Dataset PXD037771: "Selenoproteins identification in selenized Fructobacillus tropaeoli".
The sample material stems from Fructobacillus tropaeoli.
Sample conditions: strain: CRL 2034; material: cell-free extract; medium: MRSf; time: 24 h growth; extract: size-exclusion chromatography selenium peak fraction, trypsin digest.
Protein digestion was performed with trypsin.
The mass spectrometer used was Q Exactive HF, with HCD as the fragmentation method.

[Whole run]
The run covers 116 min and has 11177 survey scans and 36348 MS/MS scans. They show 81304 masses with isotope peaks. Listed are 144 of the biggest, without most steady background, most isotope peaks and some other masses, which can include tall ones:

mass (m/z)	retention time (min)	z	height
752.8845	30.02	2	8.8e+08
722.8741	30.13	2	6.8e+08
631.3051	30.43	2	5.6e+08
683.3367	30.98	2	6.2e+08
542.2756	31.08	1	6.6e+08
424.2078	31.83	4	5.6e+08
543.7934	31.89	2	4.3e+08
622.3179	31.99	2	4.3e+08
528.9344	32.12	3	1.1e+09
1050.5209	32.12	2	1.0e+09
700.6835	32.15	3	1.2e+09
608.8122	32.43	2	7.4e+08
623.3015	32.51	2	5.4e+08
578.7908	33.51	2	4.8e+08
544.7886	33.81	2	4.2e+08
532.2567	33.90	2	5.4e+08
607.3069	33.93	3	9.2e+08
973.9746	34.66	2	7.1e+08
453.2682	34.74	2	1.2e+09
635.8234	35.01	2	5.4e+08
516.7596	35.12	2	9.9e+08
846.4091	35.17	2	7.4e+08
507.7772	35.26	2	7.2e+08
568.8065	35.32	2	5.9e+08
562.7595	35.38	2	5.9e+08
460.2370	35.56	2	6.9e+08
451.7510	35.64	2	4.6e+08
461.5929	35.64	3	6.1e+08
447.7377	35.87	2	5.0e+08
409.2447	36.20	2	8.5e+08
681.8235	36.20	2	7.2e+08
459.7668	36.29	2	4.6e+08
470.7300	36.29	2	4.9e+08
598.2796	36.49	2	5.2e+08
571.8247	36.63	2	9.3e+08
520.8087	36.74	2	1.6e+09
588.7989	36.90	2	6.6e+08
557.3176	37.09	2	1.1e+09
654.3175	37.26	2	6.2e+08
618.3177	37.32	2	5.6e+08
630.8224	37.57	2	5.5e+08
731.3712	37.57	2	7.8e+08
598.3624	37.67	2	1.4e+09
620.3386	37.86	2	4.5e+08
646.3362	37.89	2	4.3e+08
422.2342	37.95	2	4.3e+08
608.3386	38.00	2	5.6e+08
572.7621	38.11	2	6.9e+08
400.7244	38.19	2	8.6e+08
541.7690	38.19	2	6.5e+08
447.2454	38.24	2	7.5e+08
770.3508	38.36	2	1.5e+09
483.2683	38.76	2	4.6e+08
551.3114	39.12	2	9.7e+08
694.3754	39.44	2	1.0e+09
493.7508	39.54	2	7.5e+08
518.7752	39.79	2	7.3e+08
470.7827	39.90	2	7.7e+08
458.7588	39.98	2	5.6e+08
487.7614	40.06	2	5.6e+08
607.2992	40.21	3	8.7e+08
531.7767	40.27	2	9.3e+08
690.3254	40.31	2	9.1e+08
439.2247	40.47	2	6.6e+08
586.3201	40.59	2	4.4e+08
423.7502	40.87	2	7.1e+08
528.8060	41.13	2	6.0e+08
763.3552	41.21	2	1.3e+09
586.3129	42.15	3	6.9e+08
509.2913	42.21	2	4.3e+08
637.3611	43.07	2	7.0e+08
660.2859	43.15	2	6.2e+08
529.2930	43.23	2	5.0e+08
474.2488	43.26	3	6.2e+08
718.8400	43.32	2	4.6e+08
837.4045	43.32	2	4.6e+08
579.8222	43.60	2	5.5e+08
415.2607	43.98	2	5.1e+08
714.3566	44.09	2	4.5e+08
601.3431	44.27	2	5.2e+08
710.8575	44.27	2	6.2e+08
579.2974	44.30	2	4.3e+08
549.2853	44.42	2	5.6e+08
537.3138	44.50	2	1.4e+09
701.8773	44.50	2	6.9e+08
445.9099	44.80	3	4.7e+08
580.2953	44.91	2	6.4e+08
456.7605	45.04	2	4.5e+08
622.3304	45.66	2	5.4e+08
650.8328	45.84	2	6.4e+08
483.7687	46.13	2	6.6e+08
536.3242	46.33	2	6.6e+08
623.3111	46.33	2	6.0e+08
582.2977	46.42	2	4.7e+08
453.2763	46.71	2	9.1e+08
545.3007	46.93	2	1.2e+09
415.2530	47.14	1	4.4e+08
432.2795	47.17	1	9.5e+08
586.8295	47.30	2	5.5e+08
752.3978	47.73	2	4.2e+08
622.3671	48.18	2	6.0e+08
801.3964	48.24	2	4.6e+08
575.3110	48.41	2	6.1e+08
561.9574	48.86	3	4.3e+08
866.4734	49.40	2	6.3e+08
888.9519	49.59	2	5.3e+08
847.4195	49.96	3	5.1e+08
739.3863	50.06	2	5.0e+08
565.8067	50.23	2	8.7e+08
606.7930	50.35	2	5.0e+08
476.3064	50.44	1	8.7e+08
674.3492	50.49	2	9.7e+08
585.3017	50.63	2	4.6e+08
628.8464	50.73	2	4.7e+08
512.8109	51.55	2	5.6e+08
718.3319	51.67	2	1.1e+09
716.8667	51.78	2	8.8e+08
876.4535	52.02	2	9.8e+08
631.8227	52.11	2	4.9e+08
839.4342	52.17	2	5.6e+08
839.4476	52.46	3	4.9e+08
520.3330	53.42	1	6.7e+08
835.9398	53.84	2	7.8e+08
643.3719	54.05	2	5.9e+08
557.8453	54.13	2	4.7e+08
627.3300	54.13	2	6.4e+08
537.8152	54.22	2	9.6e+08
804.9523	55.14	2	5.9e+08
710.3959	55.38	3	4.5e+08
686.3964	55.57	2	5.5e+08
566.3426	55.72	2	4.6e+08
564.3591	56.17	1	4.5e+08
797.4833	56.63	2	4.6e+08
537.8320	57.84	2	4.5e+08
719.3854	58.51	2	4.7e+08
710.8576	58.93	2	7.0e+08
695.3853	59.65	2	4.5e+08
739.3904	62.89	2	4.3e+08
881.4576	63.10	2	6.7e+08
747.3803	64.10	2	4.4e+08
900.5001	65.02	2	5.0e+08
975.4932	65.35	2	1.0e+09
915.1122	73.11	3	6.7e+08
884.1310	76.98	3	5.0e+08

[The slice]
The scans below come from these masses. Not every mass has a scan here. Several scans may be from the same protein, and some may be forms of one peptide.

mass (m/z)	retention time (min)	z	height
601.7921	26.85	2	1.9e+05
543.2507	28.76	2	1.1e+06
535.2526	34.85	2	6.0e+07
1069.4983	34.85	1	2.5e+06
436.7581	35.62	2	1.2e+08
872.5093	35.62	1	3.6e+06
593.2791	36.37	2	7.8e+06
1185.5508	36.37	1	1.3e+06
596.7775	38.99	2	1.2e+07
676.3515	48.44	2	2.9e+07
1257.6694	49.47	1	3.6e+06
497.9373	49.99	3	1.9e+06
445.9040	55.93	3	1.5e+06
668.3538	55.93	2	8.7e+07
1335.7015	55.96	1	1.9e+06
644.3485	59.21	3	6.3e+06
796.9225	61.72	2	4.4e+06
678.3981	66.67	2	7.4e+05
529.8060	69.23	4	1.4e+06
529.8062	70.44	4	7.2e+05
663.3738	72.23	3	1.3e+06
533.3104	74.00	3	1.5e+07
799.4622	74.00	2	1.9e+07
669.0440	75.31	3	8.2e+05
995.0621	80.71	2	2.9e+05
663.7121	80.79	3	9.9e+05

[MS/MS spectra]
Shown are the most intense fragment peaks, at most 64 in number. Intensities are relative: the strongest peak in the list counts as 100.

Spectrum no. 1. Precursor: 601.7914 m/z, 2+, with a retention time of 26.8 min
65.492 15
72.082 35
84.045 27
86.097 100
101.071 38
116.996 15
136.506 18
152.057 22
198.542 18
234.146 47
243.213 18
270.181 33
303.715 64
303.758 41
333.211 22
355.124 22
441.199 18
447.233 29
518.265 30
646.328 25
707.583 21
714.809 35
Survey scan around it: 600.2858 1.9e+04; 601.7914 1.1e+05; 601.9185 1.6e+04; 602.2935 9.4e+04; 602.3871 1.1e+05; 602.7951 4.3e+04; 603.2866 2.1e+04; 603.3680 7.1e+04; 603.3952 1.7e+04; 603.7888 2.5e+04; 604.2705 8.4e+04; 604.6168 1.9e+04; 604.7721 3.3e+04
Peptide: QEDLAQATGNR 90%
From: Divalent metal cation transporter MntH (mntH, A0A3F3GZK3)
Annotation:
- y_4, 447.23
- y_5, 518.27
- y_6, 646.33
- b_3-H2O, 355.12
- a_1, 101.07
- Imm-E-H2O, 84.05
- Imm-L/I, 86.10

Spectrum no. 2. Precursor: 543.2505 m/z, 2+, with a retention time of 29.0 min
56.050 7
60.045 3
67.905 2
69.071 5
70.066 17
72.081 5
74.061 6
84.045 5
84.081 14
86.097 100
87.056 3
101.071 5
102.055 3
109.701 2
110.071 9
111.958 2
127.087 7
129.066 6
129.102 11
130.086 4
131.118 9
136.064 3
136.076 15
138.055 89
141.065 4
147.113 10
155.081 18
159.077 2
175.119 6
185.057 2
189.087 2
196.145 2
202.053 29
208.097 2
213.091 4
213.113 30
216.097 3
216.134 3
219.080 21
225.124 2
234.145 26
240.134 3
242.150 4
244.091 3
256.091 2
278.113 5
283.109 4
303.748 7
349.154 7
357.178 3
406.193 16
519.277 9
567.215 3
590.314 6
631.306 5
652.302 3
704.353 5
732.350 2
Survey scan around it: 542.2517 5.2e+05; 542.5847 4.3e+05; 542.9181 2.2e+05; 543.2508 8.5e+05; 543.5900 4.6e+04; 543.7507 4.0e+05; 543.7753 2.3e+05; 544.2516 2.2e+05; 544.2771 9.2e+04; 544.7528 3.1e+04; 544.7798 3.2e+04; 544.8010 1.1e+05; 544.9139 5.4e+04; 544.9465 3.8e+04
Peptide: AM[+15.9949]YNALGDSK 99%
From: Divalent metal cation transporter MntH (mntH, A0A3F3GZK3)
Annotation:
- y_1, 147.11
- y_2, 234.15
- y_4, 406.19
- y_5, 519.28
- y_6, 590.31
- y_7, 704.35
- b_2, 219.08
- y_1-H2O, 129.10
- y_1-NH3, 130.09
- y_2-H2O, 216.13
- b_2-CH4SO, 155.08
- internal-ALG, 242.15
- internal-ALGD, 357.18
- Imm-S, 60.05
- Imm-K-NH3, 84.08
- Imm-L/I, 86.10
- Imm-N, 87.06
- Imm-Y, 136.08

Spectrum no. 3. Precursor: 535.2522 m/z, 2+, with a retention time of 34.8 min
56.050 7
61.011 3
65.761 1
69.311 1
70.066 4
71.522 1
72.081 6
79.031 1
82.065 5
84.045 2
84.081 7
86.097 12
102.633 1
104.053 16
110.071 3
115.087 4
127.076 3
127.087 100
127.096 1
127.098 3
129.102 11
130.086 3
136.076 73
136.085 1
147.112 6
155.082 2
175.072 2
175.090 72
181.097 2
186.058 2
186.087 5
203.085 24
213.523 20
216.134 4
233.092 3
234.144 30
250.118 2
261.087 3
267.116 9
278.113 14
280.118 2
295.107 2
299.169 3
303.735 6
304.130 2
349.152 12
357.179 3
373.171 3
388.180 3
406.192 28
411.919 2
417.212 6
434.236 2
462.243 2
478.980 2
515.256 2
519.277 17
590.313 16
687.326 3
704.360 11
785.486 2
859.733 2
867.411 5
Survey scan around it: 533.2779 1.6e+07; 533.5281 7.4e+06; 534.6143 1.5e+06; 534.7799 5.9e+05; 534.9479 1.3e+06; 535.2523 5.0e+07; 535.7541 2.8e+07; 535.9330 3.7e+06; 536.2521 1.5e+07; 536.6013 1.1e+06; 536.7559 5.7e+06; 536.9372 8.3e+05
Compared with scan 2, the neutral mass is about 16.00 Da lighter. The peaks in common include scan 2's y_1, y_2, y_4, y_5, y_6 and y_7. Moved by the same mass: that scan's b_2 to 203.09.
Peptide: AMYNALGDSK 99%
From: Divalent metal cation transporter MntH (mntH, A0A3F3GZK3)
Annotation:
- y_1, 147.11
- y_2, 234.14
- y_4, 406.19
- y_5, 519.28
- y_6, 590.31
- y_7, 704.36
- y_8, 867.41
- b_2, 203.09
- y_1-H2O, 129.10
- y_1-NH3, 130.09
- y_2-H2O, 216.13
- y_4-H2O, 388.18
- y_7-NH3, 687.33
- a_2, 175.09
- internal-NA, 186.09
- internal-YN-CO, 250.12
- internal-YN, 278.11
- internal-NAL, 299.17
- internal-YNA, 349.15
- internal-ALGD, 357.18
- internal-LGDS, 373.17
- Imm-K-NH3, 84.08
- Imm-L/I, 86.10
- Imm-M, 104.05
- Imm-Y, 136.08

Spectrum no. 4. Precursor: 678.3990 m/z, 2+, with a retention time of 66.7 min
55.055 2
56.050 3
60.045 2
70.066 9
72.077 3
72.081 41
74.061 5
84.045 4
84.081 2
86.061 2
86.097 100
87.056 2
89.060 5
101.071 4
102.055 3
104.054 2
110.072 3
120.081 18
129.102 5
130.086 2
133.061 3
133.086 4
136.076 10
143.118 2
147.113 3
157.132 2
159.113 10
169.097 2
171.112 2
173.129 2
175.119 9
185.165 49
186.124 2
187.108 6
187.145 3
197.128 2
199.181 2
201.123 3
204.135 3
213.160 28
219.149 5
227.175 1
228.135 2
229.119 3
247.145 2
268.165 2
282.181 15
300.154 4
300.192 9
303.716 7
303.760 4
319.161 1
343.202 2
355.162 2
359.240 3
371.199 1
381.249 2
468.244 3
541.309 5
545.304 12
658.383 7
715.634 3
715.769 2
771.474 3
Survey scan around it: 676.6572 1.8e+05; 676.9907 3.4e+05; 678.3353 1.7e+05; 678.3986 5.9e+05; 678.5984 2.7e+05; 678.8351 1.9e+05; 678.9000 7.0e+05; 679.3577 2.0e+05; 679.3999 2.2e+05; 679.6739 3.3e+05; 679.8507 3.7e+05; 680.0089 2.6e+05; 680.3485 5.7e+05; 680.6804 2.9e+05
Peptide: IVSVGELIGEAIR 99%
From: Ribose-phosphate pyrophosphokinase (prsA, A0A3F3HGJ3)
Annotation:
- y_1, 175.12
- y_3, 359.24
- y_5, 545.30
- y_6, 658.38
- y_7, 771.47
- b_2, 213.16
- b_3, 300.19
- b_3-H2O, 282.18
- b_4-H2O, 381.25
- a_2, 185.17
- internal-IG-CO, 143.12
- internal-VS-CO, 159.11
- internal-VS-H2O, 169.10
- internal-IG, 171.11
- internal-VS, 187.11
- internal-LI-CO, 199.18
- internal-LI, 227.18
- internal-GEL, 300.15
- Imm-S, 60.05
- Imm-V, 72.08
- Imm-E-H2O, 84.05
- Imm-L/I, 86.10
- Imm-E, 102.06

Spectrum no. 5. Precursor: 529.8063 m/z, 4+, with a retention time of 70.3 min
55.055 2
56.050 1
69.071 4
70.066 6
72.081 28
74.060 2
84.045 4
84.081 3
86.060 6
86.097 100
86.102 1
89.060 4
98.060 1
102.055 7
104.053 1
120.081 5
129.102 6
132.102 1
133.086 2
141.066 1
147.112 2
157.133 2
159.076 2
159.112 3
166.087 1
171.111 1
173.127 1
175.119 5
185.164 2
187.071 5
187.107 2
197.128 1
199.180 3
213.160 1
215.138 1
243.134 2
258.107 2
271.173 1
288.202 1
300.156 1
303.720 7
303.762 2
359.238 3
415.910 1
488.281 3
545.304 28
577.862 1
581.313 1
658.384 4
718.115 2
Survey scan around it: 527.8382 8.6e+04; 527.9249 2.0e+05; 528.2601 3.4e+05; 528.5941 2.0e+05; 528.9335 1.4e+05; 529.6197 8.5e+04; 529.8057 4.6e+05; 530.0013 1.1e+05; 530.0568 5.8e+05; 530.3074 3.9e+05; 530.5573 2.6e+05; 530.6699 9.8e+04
Against scan 4, the neutral mass is about 760.41 Da heavier. Recurring here: scan 4's y_1, y_3, y_5 and y_6.
Peptide: KFDKLEIVSVGELIGEAIR 90%
From: Ribose-phosphate pyrophosphokinase (prsA, A0A3F3HGJ3)
Annotation:
- y_1, 175.12
- y_2, 288.20
- y_3, 359.24
- y_4, 488.28
- y_5, 545.30
- y_6, 658.38
- y_2-NH3, 271.17
- internal-GE-CO, 159.08
- internal-VS-CO, 159.11
- internal-IG, 171.11
- internal-IV-CO, 185.16
- internal-GE, 187.07
- internal-VS, 187.11
- internal-IV, 213.16
- internal-LE-CO, 215.14
- internal-LE, 243.13
- internal-GEA, 258.11
- internal-GEL, 300.16
- Imm-V, 72.08
- Imm-E-H2O, 84.05
- Imm-K-NH3, 84.08
- Imm-L/I, 86.10
- Imm-E, 102.06
- Imm-F, 120.08

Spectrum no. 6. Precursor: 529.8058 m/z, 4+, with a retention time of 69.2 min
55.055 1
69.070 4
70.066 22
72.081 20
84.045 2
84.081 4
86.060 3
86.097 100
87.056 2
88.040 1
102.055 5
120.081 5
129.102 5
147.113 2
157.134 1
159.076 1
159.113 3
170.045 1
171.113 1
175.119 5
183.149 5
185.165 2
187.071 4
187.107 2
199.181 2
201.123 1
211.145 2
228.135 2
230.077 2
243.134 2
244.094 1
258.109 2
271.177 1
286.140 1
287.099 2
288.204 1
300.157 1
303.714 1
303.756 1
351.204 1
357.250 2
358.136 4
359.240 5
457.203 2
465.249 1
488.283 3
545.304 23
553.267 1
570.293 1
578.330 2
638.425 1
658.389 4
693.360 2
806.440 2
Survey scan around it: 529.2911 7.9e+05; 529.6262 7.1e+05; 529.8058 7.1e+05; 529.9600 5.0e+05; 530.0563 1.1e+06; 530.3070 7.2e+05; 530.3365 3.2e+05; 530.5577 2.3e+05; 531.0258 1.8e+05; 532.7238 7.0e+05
Same precursor as scan 5. Recurring here: that scan's y_1, y_2, y_3, y_4, y_5 and y_6.
Peptide: KFDKLEIVSVGELIGEAIR 90%
From: Ribose-phosphate pyrophosphokinase (prsA, A0A3F3HGJ3)
Annotation:
- y_1, 175.12
- y_2, 288.20
- y_3, 359.24
- y_4, 488.28
- y_5, 545.30
- y_6, 658.39
- y_2-NH3, 271.18
- internal-GE-CO, 159.08
- internal-VS-CO, 159.11
- internal-IG, 171.11
- internal-GE, 187.07
- internal-VS, 187.11
- internal-LE, 243.13
- internal-GEA, 258.11
- internal-VGE, 286.14
- internal-GEL, 300.16
- Imm-V, 72.08
- Imm-E-H2O, 84.05
- Imm-K-NH3, 84.08
- Imm-L/I, 86.10
- Imm-D, 88.04
- Imm-E, 102.06
- Imm-F, 120.08
Probable co-eluting peptide: NDGAVLPILDLNGFK, charge 3, m/z 529.29; its peaks: y_1 147.11, b_2 230.08, b_3 287.10, y_3 351.20, b_4 358.14, b_5 457.20, y_4 465.25, b_6 570.29, y_5 578.33, y_6 693.36, y_7 806.44

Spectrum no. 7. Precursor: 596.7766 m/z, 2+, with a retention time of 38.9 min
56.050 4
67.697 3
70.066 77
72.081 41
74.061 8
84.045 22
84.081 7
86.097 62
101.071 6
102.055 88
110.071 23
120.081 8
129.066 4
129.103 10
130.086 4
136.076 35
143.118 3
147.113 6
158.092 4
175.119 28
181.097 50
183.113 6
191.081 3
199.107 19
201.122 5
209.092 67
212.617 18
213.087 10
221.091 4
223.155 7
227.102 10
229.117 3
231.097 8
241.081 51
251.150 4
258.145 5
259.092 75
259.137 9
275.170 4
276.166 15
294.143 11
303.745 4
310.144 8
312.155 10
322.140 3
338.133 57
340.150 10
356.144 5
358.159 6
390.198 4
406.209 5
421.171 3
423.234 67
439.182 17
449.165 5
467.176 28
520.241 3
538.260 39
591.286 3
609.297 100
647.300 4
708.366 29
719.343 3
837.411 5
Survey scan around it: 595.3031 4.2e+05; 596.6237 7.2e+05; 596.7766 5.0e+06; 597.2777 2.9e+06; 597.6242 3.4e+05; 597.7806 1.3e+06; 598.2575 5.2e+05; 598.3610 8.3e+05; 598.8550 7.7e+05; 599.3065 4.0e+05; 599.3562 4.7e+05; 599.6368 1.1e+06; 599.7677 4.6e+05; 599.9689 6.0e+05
Peptide: EPEEVADFTR 99%
From: Glutamate racemase (murI, A0A3F3GZ76)
Annotation:
- y_1, 175.12
- y_2, 276.17
- y_3, 423.23
- y_4, 538.26
- y_5, 609.30
- y_6, 708.37
- y_7, 837.41
- b_2, 227.10
- b_3, 356.14
- y_1-NH3, 158.09
- y_2-NH3, 259.14
- y_3-NH3, 406.21
- y_5-H2O, 591.29
- b_2-H2O, 209.09
- b_3-H2O, 338.13
- b_4-H2O, 467.18
- a_1, 102.06
- a_2, 199.11
- internal-EV-CO, 201.12
- internal-EV, 229.12
- internal-EE-CO, 231.10
- internal-EE-H2O, 241.08
- internal-EE, 259.09
- internal-EEV-H2O, 340.15
- internal-EEV, 358.16
- Imm-P, 70.07
- Imm-V, 72.08
- Imm-T, 74.06
- Imm-E-H2O, 84.05
- Imm-F, 120.08

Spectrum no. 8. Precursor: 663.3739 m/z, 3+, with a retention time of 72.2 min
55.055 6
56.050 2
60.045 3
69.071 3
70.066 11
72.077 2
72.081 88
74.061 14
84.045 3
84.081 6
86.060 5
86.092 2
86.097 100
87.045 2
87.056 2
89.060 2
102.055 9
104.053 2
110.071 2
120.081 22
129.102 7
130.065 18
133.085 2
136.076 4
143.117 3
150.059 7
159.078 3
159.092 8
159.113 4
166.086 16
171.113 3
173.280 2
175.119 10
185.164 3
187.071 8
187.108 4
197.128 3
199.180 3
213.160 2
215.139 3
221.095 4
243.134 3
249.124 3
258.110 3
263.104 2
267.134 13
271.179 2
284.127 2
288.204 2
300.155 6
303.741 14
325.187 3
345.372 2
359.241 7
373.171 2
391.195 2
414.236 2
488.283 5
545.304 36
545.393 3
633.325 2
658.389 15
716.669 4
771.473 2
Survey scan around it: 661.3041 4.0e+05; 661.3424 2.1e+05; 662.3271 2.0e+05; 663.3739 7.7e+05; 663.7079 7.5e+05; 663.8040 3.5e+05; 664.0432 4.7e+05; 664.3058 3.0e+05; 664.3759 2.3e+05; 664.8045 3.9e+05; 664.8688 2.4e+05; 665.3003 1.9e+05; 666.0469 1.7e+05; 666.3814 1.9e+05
Against scan 6, this peptide measures about 128.09 Da lighter. Recurring here: that scan's y_1, y_2, y_3, y_4, y_5 and y_6.
Peptide: FDKLEIVSVGELIGEAIR 99%
From: Ribose-phosphate pyrophosphokinase (prsA, A0A3F3HGJ3)
Annotation:
- y_1, 175.12
- y_2, 288.20
- y_3, 359.24
- y_4, 488.28
- y_5, 545.30
- y_6, 658.39
- y_7, 771.47
- b_2, 263.10
- b_3, 391.20
- b_5, 633.33
- y_2-NH3, 271.18
- b_7-H2O++, 414.24
- internal-IG-CO, 143.12
- internal-GE-CO, 159.08
- internal-VS-CO, 159.11
- internal-IG, 171.11
- internal-IV-CO, 185.16
- internal-GE, 187.07
- internal-VS, 187.11
- internal-IV, 213.16
- internal-LE-CO, 215.14
- internal-LE, 243.13
- internal-GEA, 258.11
- internal-GEL, 300.16
- internal-SVGE, 373.17
- Imm-S, 60.05
- Imm-V, 72.08
- Imm-E-H2O, 84.05
- Imm-K-NH3, 84.08
- Imm-L/I, 86.10
- Imm-E, 102.06
- Imm-F, 120.08

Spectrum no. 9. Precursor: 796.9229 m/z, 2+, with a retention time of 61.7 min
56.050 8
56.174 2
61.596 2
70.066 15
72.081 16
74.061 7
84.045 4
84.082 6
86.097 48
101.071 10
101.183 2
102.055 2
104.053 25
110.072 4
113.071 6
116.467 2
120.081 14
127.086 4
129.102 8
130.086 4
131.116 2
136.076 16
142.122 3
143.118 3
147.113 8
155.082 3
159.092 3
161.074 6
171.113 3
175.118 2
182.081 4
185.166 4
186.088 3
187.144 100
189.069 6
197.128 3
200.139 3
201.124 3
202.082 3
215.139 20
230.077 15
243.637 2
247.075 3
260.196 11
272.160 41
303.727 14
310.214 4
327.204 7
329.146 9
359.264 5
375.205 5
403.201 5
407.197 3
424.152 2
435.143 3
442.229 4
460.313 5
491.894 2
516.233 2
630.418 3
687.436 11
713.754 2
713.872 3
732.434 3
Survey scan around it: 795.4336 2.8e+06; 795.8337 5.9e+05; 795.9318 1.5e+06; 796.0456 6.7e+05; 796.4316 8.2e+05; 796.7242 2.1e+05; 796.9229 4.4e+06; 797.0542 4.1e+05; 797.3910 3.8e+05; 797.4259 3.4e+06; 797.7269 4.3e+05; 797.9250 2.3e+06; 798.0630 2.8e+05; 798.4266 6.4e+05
Peptide: TIGMMDSGIGGLTVLK 99%
From: Glutamate racemase (murI, A0A3F3GZ76)
Annotation:
- y_1, 147.11
- y_2, 260.20
- y_3, 359.26
- y_4, 460.31
- y_6, 630.42
- y_7, 687.44
- b_2, 215.14
- b_3, 272.16
- b_4, 403.20
- y_1-H2O, 129.10
- y_1-NH3, 130.09
- b_2-H2O, 197.13
- b_5-H2O, 516.23
- a_1, 74.06
- a_2, 187.14
- a_4, 375.21
- internal-IG-CO, 143.12
- internal-GM-CO, 161.07
- internal-IG, 171.11
- internal-GM, 189.07
- internal-TV, 201.12
- internal-MD, 247.08
- Imm-V, 72.08
- Imm-K-NH3, 84.08
- Imm-L/I, 86.10
- Imm-M, 104.05

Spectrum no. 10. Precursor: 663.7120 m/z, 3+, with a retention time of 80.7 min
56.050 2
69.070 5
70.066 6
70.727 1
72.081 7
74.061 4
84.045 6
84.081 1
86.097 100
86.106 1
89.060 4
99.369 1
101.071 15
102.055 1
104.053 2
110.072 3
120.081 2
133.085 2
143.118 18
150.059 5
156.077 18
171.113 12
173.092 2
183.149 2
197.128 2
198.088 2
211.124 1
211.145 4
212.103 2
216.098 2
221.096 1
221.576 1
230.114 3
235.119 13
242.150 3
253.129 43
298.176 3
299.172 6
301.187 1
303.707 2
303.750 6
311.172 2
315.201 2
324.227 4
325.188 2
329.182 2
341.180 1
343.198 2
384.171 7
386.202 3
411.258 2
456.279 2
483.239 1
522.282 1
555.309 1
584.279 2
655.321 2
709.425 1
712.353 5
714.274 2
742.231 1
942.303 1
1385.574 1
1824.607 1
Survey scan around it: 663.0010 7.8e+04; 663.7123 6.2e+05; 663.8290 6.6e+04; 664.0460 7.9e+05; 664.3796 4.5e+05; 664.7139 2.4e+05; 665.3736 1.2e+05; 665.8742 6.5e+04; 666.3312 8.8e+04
Peptide: GLQSPLILTAGIIGATVMPH 99%
From: Divalent metal cation transporter MntH (mntH, A0A3F3GZK3)
Annotation:
- y_1, 156.08
- y_2, 253.13
- y_3, 384.17
- y_4, 483.24
- y_5, 584.28
- y_6, 655.32
- y_7, 712.35
- b_2, 171.11
- b_3, 299.17
- b_4, 386.20
- b_7, 709.43
- y_2-H2O, 235.12
- a_2, 143.12
- internal-TA, 173.09
- internal-PL-CO, 183.15
- internal-QS-H2O, 198.09
- internal-PL, 211.15
- internal-TAG-H2O, 212.10
- internal-QS, 216.10
- internal-TAG, 230.11
- internal-LQ, 242.15
- internal-SPL, 298.18
- internal-LQS-H2O, 311.17
- internal-PLI, 324.23
- internal-LQS, 329.18
- internal-LTAG, 343.20
- internal-SPLI, 411.26
- Imm-P, 70.07
- Imm-V, 72.08
- Imm-T, 74.06
- Imm-Q-NH3, 84.05
- Imm-L/I, 86.10
- Imm-Q, 101.07
- Imm-M, 104.05
- Imm-H, 110.07

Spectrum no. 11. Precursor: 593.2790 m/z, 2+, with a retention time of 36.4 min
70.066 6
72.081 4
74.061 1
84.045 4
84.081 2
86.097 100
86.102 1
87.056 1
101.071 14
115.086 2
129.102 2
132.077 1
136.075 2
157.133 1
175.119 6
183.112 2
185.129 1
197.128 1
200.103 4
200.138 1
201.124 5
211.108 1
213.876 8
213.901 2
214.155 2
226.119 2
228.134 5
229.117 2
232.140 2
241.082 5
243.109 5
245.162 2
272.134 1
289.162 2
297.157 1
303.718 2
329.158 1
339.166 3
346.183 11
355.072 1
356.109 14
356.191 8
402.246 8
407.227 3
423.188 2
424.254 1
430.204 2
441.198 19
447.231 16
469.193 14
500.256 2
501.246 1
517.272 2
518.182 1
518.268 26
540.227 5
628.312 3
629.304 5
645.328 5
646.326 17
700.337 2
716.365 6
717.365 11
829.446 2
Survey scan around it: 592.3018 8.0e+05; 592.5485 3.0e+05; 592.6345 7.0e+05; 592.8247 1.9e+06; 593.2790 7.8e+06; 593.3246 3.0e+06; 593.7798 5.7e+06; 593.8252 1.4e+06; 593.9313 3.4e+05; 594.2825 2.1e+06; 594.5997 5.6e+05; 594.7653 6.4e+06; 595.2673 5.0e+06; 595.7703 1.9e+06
Compared with scan 1, the neutral mass is about 17.02 Da lighter. Recurring here: that scan's y_4, y_5 and y_6.
Peptide: [-17.0265]-QEDLAQATGNR 99%
From: Divalent metal cation transporter MntH (mntH, A0A3F3GZK3)
Annotation:
- y_1, 175.12
- y_2, 289.16
- y_3, 346.18
- y_4, 447.23
- y_5, 518.27
- y_6, 646.33
- y_7, 717.37
- b_2, 241.08
- b_3, 356.11
- b_4, 469.19
- b_5, 540.23
- y_2-NH3, 272.13
- y_3-NH3, 329.16
- y_4-NH3, 430.20
- y_5-H2O, 500.26
- y_5-NH3, 501.25
- y_6-H2O, 628.31
- y_6-NH3, 629.30
- y_7-NH3, 700.34
- a_1, 84.05
- a_4, 441.20
- internal-LA-CO, 157.13
- internal-LA, 185.13
- internal-AQ, 200.10
- internal-DL-CO, 201.12
- internal-DL, 229.12
- Imm-T, 74.06
- Imm-L/I, 86.10
- Imm-N, 87.06
- Imm-Q, 101.07

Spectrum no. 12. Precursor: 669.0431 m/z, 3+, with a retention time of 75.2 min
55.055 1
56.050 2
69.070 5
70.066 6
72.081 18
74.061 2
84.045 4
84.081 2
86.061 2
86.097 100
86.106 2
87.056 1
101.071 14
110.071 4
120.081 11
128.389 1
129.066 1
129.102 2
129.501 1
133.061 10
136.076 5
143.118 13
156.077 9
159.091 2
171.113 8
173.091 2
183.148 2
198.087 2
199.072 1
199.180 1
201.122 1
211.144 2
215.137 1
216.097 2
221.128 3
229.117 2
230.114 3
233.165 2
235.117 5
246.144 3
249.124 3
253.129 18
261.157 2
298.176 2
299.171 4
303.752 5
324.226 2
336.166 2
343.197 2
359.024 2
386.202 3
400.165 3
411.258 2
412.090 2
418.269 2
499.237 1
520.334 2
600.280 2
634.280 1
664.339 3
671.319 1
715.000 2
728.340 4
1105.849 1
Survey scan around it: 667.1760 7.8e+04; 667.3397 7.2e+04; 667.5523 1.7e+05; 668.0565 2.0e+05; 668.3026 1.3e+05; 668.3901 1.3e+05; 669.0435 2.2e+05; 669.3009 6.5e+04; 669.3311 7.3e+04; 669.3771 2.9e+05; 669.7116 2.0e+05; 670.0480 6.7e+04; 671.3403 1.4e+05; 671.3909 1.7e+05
Compared with scan 10, the neutral mass is about 15.99 Da heavier. The peaks in common include scan 10's b_2, b_3, b_4, y_1 and y_2. Moved by the same mass: that scan's y_3 to 400.17, y_4 to 499.24, y_5 to 600.28, y_6 to 671.32, y_7 to 728.34.
Peptide: GLQSPLILTAGIIGATVM[+15.9949]PH 99%
From: Divalent metal cation transporter MntH (mntH, A0A3F3GZK3)
Annotation:
- y_1, 156.08
- y_2, 253.13
- y_3, 400.17
- y_4, 499.24
- y_5, 600.28
- y_6, 671.32
- y_6++, 336.17
- y_7, 728.34
- b_2, 171.11
- b_3, 299.17
- b_4, 386.20
- y_2-H2O, 235.12
- y_7-CH4SO, 664.34
- a_2, 143.12
- internal-AG, 129.07
- internal-TA, 173.09
- internal-PL-CO, 183.15
- internal-QS-H2O, 198.09
- internal-TV, 201.12
- internal-PL, 211.14
- internal-LT, 215.14
- internal-QS, 216.10
- internal-TAG, 230.11
- internal-SPL, 298.18
- internal-PLI, 324.23
- internal-LTAG, 343.20
- internal-SPLI, 411.26
- Imm-P, 70.07
- Imm-V, 72.08
- Imm-T, 74.06
- Imm-Q-NH3, 84.05
- Imm-L/I, 86.10
- Imm-Q, 101.07
- Imm-H, 110.07

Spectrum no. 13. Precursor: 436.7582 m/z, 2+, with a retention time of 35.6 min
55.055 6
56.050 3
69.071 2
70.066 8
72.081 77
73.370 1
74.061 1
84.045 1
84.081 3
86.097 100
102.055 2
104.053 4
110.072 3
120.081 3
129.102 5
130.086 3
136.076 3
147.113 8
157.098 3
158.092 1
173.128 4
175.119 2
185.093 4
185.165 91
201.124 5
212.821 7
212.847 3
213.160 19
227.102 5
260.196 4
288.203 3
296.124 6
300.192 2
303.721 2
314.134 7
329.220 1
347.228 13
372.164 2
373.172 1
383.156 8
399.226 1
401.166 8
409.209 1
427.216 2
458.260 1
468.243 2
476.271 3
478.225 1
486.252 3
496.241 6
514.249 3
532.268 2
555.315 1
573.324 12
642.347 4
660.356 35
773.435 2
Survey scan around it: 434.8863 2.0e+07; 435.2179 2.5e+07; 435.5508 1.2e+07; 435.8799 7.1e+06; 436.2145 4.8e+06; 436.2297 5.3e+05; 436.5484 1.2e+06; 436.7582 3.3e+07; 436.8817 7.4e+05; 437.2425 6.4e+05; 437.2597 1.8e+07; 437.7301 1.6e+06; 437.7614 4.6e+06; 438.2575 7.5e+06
Peptide: VISPESLK 99%
From: Divalent metal cation transporter MntH (mntH, A0A3F3GZK3)
Annotation:
- y_1, 147.11
- y_2, 260.20
- y_3, 347.23
- y_4, 476.27
- y_5, 573.32
- y_6, 660.36
- y_7, 773.44
- b_2, 213.16
- b_3, 300.19
- y_1-H2O, 129.10
- y_1-NH3, 130.09
- y_3-H2O, 329.22
- y_4-H2O, 458.26
- y_5-H2O, 555.32
- y_6-H2O, 642.35
- a_2, 185.17
- internal-SP-CO, 157.10
- internal-IS-CO, 173.13
- internal-SP, 185.09
- internal-IS, 201.12
- internal-PE, 227.10
- internal-SPE-H2O, 296.12
- internal-SPE, 314.13
- internal-SPES, 401.17
- internal-ISPE, 427.22
- Imm-P, 70.07
- Imm-V, 72.08
- Imm-E-H2O, 84.05
- Imm-K-NH3, 84.08
- Imm-L/I, 86.10
- Imm-E, 102.06

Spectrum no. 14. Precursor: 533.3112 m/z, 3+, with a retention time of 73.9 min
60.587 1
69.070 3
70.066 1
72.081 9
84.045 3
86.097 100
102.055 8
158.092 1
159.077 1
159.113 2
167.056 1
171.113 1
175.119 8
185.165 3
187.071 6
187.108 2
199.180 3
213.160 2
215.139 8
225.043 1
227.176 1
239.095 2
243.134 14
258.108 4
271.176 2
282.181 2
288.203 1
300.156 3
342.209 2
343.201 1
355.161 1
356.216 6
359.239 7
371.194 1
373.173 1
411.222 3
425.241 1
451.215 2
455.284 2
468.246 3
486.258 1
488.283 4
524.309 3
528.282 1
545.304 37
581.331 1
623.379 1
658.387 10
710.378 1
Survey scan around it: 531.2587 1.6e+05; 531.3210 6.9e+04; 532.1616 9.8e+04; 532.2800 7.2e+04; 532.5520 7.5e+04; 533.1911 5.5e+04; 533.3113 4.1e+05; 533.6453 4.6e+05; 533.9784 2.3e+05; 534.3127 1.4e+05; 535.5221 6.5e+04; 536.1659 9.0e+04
Against scan 4, this peptide measures about 242.13 Da heavier. The peaks in common include that scan's y_1, y_3, y_5 and y_6. Moved by the same mass: that scan's b_2 to 455.28 (b_4 here).
Peptide: LEIVSVGELIGEAIR 99%
From: Ribose-phosphate pyrophosphokinase (prsA, A0A3F3HGJ3)
Annotation:
- y_1, 175.12
- y_2, 288.20
- y_3, 359.24
- y_4, 488.28
- y_5, 545.30
- y_6, 658.39
- b_2, 243.13
- b_3, 356.22
- b_4, 455.28
- y_1-NH3, 158.09
- y_2-NH3, 271.18
- y_3-NH3, 342.21
- y_5-NH3, 528.28
- b_5-H2O, 524.31
- b_6-H2O, 623.38
- a_2, 215.14
- internal-GE-CO, 159.08
- internal-VS-CO, 159.11
- internal-IG, 171.11
- internal-IV-CO, 185.17
- internal-GE, 187.07
- internal-VS, 187.11
- internal-LI-CO, 199.18
- internal-IV, 213.16
- internal-LI, 227.18
- internal-GEA, 258.11
- internal-GEL, 300.16
- internal-IGEA, 371.19
- internal-SVGE, 373.17
- Imm-V, 72.08
- Imm-E-H2O, 84.05
- Imm-L/I, 86.10
- Imm-E, 102.06

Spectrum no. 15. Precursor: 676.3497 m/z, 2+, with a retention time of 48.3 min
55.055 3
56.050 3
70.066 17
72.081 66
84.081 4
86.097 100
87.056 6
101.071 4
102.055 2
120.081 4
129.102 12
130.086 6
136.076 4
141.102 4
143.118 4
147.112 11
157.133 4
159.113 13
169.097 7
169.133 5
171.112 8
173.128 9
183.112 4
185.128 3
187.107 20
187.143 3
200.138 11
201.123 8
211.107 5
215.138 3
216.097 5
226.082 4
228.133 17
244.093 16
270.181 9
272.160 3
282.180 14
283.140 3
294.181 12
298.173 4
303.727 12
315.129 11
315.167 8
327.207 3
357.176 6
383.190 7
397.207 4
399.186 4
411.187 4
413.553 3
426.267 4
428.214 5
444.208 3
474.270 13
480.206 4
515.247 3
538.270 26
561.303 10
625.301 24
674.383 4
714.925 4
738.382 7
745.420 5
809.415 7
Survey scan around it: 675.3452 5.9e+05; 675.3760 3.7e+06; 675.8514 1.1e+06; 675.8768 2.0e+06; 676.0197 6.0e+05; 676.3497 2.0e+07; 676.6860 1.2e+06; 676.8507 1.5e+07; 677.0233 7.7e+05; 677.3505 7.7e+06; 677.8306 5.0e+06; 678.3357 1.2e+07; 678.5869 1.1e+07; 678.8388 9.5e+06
Peptide: VSLNEAISPM[+15.9949]FK 99%
From: Ribose-phosphate pyrophosphokinase (prsA, A0A3F3HGJ3)
Annotation:
- y_1, 147.11
- y_2, 294.18
- y_4, 538.27
- y_5, 625.30
- y_6, 738.38
- y_7, 809.42
- b_2, 187.11
- y_1-H2O, 129.10
- y_1-NH3, 130.09
- y_4-CH4SO, 474.27
- y_5-CH4SO, 561.30
- y_6-CH4SO, 674.38
- y_7-CH4SO, 745.42
- b_2-H2O, 169.10
- b_3-H2O, 282.18
- b_4-NH3, 397.21
- a_2, 159.11
- internal-AI-CO, 157.13
- internal-SL-CO, 173.13
- internal-SL-H2O, 183.11
- internal-AI, 185.13
- internal-LN-CO, 200.14
- internal-SL, 201.12
- internal-NE-CO, 216.10
- internal-NE-H2O, 226.08
- internal-LN, 228.13
- internal-NE, 244.09
- internal-AIS, 272.16
- internal-ISP, 298.17
- internal-NEA, 315.13
- internal-SLN, 315.17
- internal-LNE, 357.18
- internal-LNEA, 428.21
- internal-SLNE, 444.21
- Imm-P, 70.07
- Imm-V, 72.08
- Imm-K-NH3, 84.08
- Imm-L/I, 86.10
- Imm-N, 87.06
- Imm-E, 102.06
- Imm-F, 120.08

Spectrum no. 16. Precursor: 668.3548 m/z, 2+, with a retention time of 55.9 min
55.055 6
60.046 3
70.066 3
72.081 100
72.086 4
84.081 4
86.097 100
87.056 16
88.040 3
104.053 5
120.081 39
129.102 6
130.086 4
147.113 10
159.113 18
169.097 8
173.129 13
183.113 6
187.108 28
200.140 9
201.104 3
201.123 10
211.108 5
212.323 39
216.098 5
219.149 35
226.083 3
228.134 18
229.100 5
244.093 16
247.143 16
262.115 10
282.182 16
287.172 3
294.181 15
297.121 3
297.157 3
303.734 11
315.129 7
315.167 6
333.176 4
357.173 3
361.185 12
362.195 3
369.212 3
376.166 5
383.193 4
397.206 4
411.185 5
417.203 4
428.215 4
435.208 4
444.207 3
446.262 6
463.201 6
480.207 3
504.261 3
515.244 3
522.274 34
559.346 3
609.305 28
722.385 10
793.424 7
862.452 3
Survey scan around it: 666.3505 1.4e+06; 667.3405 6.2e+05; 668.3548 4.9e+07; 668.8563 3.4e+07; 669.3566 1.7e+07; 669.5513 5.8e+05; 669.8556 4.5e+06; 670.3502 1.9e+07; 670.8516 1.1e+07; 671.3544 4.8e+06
Against scan 15, this peptide measures about 15.99 Da lighter. The peaks in common include that scan's b_2, y_1 and y_2. Moved by the same mass: that scan's y_4 to 522.27, y_5 to 609.31, y_6 to 722.39, y_7 to 793.42.
Peptide: VSLNEAISPMFK 99%
From: Ribose-phosphate pyrophosphokinase (prsA, A0A3F3HGJ3)
Annotation:
- y_1, 147.11
- y_2, 294.18
- y_4, 522.27
- y_5, 609.31
- y_6, 722.39
- y_7, 793.42
- b_2, 187.11
- y_1-H2O, 129.10
- y_1-NH3, 130.09
- y_4-H2O, 504.26
- b_2-H2O, 169.10
- b_3-H2O, 282.18
- b_4-NH3, 397.21
- a_2, 159.11
- internal-SL-CO, 173.13
- internal-SL-H2O, 183.11
- internal-LN-CO, 200.14
- internal-PM-CO, 201.10
- internal-SL, 201.12
- internal-NE-CO, 216.10
- internal-NE-H2O, 226.08
- internal-LN, 228.13
- internal-PM, 229.10
- internal-NE, 244.09
- internal-NEA-H2O, 297.12
- internal-SLN-H2O, 297.16
- internal-NEA, 315.13
- internal-SLN, 315.17
- internal-AISP, 369.21
- internal-PMF, 376.17
- internal-LNEA, 428.22
- internal-SLNE, 444.21
- internal-SPMF, 463.20
- Imm-P, 70.07
- Imm-V, 72.08
- Imm-K-NH3, 84.08
- Imm-L/I, 86.10
- Imm-N, 87.06
- Imm-M, 104.05
- Imm-F, 120.08

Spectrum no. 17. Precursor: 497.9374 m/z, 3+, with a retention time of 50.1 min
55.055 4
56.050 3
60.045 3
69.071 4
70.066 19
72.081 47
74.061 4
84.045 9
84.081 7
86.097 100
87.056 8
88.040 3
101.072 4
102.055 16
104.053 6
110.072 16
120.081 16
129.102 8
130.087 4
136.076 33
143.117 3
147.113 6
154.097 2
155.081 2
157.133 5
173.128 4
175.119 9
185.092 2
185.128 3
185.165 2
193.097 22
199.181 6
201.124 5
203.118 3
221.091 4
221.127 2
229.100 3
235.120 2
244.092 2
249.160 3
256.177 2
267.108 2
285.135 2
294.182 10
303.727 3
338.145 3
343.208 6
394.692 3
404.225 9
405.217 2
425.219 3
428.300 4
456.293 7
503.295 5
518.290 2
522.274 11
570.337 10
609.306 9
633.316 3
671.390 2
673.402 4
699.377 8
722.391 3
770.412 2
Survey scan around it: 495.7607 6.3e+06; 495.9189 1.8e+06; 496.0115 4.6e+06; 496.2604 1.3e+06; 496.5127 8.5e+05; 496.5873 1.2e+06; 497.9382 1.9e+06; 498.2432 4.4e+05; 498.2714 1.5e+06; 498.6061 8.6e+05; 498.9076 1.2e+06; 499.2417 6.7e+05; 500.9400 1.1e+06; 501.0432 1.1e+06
Relative to scan 16, the neutral mass is about 156.10 Da heavier. Recurring here: scan 16's y_1, y_2, y_4, y_5 and y_6. Shifted by that mass: that scan's b_2 to 343.21 (b_3 here).
Peptide: RVSLNEAISPMFK 99%
From: Ribose-phosphate pyrophosphokinase (prsA, A0A3F3HGJ3)
Annotation:
- y_1, 147.11
- y_1++, 74.06
- y_2, 294.18
- y_3, 425.22
- y_4, 522.27
- y_5, 609.31
- y_6, 722.39
- b_2, 256.18
- b_3, 343.21
- b_4, 456.29
- b_5, 570.34
- b_6, 699.38
- b_7, 770.41
- y_1-H2O, 129.10
- y_1-NH3, 130.09
- b_2-NH3++, 120.08
- a_4, 428.30
- internal-AI-CO, 157.13
- internal-SL-CO, 173.13
- internal-SP, 185.09
- internal-AI, 185.13
- internal-SL, 201.12
- internal-PM, 229.10
- internal-NE, 244.09
- Imm-S, 60.05
- Imm-P, 70.07
- Imm-V, 72.08
- Imm-E-H2O, 84.05
- Imm-K-NH3, 84.08
- Imm-L/I, 86.10
- Imm-N, 87.06
- Imm-E, 102.06
- Imm-M, 104.05

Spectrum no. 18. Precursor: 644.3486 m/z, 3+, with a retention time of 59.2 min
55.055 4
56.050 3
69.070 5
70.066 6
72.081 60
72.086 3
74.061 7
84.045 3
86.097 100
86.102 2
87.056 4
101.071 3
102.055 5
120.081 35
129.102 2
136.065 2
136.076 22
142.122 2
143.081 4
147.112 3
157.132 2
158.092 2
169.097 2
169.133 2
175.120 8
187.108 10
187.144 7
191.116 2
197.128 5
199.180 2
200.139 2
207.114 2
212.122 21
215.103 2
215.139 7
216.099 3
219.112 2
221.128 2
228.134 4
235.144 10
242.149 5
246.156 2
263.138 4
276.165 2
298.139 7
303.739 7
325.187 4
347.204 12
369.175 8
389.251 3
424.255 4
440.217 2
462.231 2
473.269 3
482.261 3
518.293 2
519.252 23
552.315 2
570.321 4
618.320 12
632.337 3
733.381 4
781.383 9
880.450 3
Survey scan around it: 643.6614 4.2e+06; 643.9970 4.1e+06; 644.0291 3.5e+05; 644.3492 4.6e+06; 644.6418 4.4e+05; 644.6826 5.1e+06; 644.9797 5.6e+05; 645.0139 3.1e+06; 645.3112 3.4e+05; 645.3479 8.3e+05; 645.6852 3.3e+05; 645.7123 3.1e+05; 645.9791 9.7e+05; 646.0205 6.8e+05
Peptide: AAVQSLPAEAIVYVGDTAR 99%
From: Glutamate racemase (murI, A0A3F3GZ76)
Annotation:
- y_1, 175.12
- y_2, 246.16
- y_3, 347.20
- y_4, 462.23
- y_5, 519.25
- y_6, 618.32
- y_7, 781.38
- y_8, 880.45
- b_2, 143.08
- b_3, 242.15
- b_6, 570.32
- y_1-NH3, 158.09
- b_5-NH3, 440.22
- b_6-H2O, 552.32
- internal-PA, 169.10
- internal-VQ-CO, 200.14
- internal-QS, 216.10
- internal-VQ, 228.13
- internal-VY-CO, 235.14
- internal-VY, 263.14
- internal-PAE, 298.14
- internal-PAEA, 369.18
- internal-PAEAI, 482.26
- Imm-P, 70.07
- Imm-V, 72.08
- Imm-T, 74.06
- Imm-E-H2O, 84.05
- Imm-L/I, 86.10
- Imm-Q, 101.07
- Imm-E, 102.06
- Imm-Y, 136.08
Probable co-eluting peptide: ITFSGTNTFNITNELTR, charge 3, m/z 643.66; its peaks: b_2 215.14, y_2 276.17, y_3 389.25, y_4 518.29, y_5 632.34, y_6 733.38

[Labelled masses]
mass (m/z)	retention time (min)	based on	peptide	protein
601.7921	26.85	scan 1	QEDLAQATGNR	mntH
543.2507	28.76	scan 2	AM[+15.9949]YNALGDSK	mntH
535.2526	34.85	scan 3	AMYNALGDSK	mntH
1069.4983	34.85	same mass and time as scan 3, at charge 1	AMYNALGDSK	mntH
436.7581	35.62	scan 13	VISPESLK	mntH
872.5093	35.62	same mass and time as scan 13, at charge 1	VISPESLK	mntH
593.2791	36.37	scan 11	[-17.0265]-QEDLAQATGNR	mntH
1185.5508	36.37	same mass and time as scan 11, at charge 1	[-17.0265]-QEDLAQATGNR	mntH
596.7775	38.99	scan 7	EPEEVADFTR	murI
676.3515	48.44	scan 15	VSLNEAISPM[+15.9949]FK	prsA
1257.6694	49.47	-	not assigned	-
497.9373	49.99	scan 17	RVSLNEAISPMFK	prsA
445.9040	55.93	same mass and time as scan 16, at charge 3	VSLNEAISPMFK	prsA
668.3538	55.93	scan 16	VSLNEAISPMFK	prsA
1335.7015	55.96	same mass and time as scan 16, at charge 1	VSLNEAISPMFK	prsA
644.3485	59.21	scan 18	AAVQSLPAEAIVYVGDTAR	murI
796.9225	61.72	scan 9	TIGMMDSGIGGLTVLK	murI
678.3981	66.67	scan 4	IVSVGELIGEAIR	prsA
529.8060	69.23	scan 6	KFDKLEIVSVGELIGEAIR	prsA
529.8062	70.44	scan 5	KFDKLEIVSVGELIGEAIR	prsA
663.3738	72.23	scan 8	FDKLEIVSVGELIGEAIR	prsA
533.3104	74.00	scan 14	LEIVSVGELIGEAIR	prsA
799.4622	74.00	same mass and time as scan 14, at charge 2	LEIVSVGELIGEAIR	prsA
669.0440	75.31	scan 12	GLQSPLILTAGIIGATVM[+15.9949]PH	mntH
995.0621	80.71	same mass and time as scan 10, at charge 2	GLQSPLILTAGIIGATVMPH	mntH
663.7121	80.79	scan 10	GLQSPLILTAGIIGATVMPH	mntH

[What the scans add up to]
- Scans 1, 2, 3, 10, 11, 12 and 13: 4 peptides of Divalent metal cation transporter MntH (mntH, A0A3F3GZK3). These scans cover residues 99-109, 213-240 and 307-316 of its 462 residues.
- Scans 4, 5, 6, 8, 14, 15, 16 and 17: 6 peptides of Ribose-phosphate pyrophosphokinase (prsA, A0A3F3HGJ3). These scans cover residues 287-318 of its 329 residues.
- Scans 7, 9 and 18: 3 peptides of Glutamate racemase (murI, A0A3F3GZ76). These scans cover residues 7-41 and 48-57 of its 277 residues.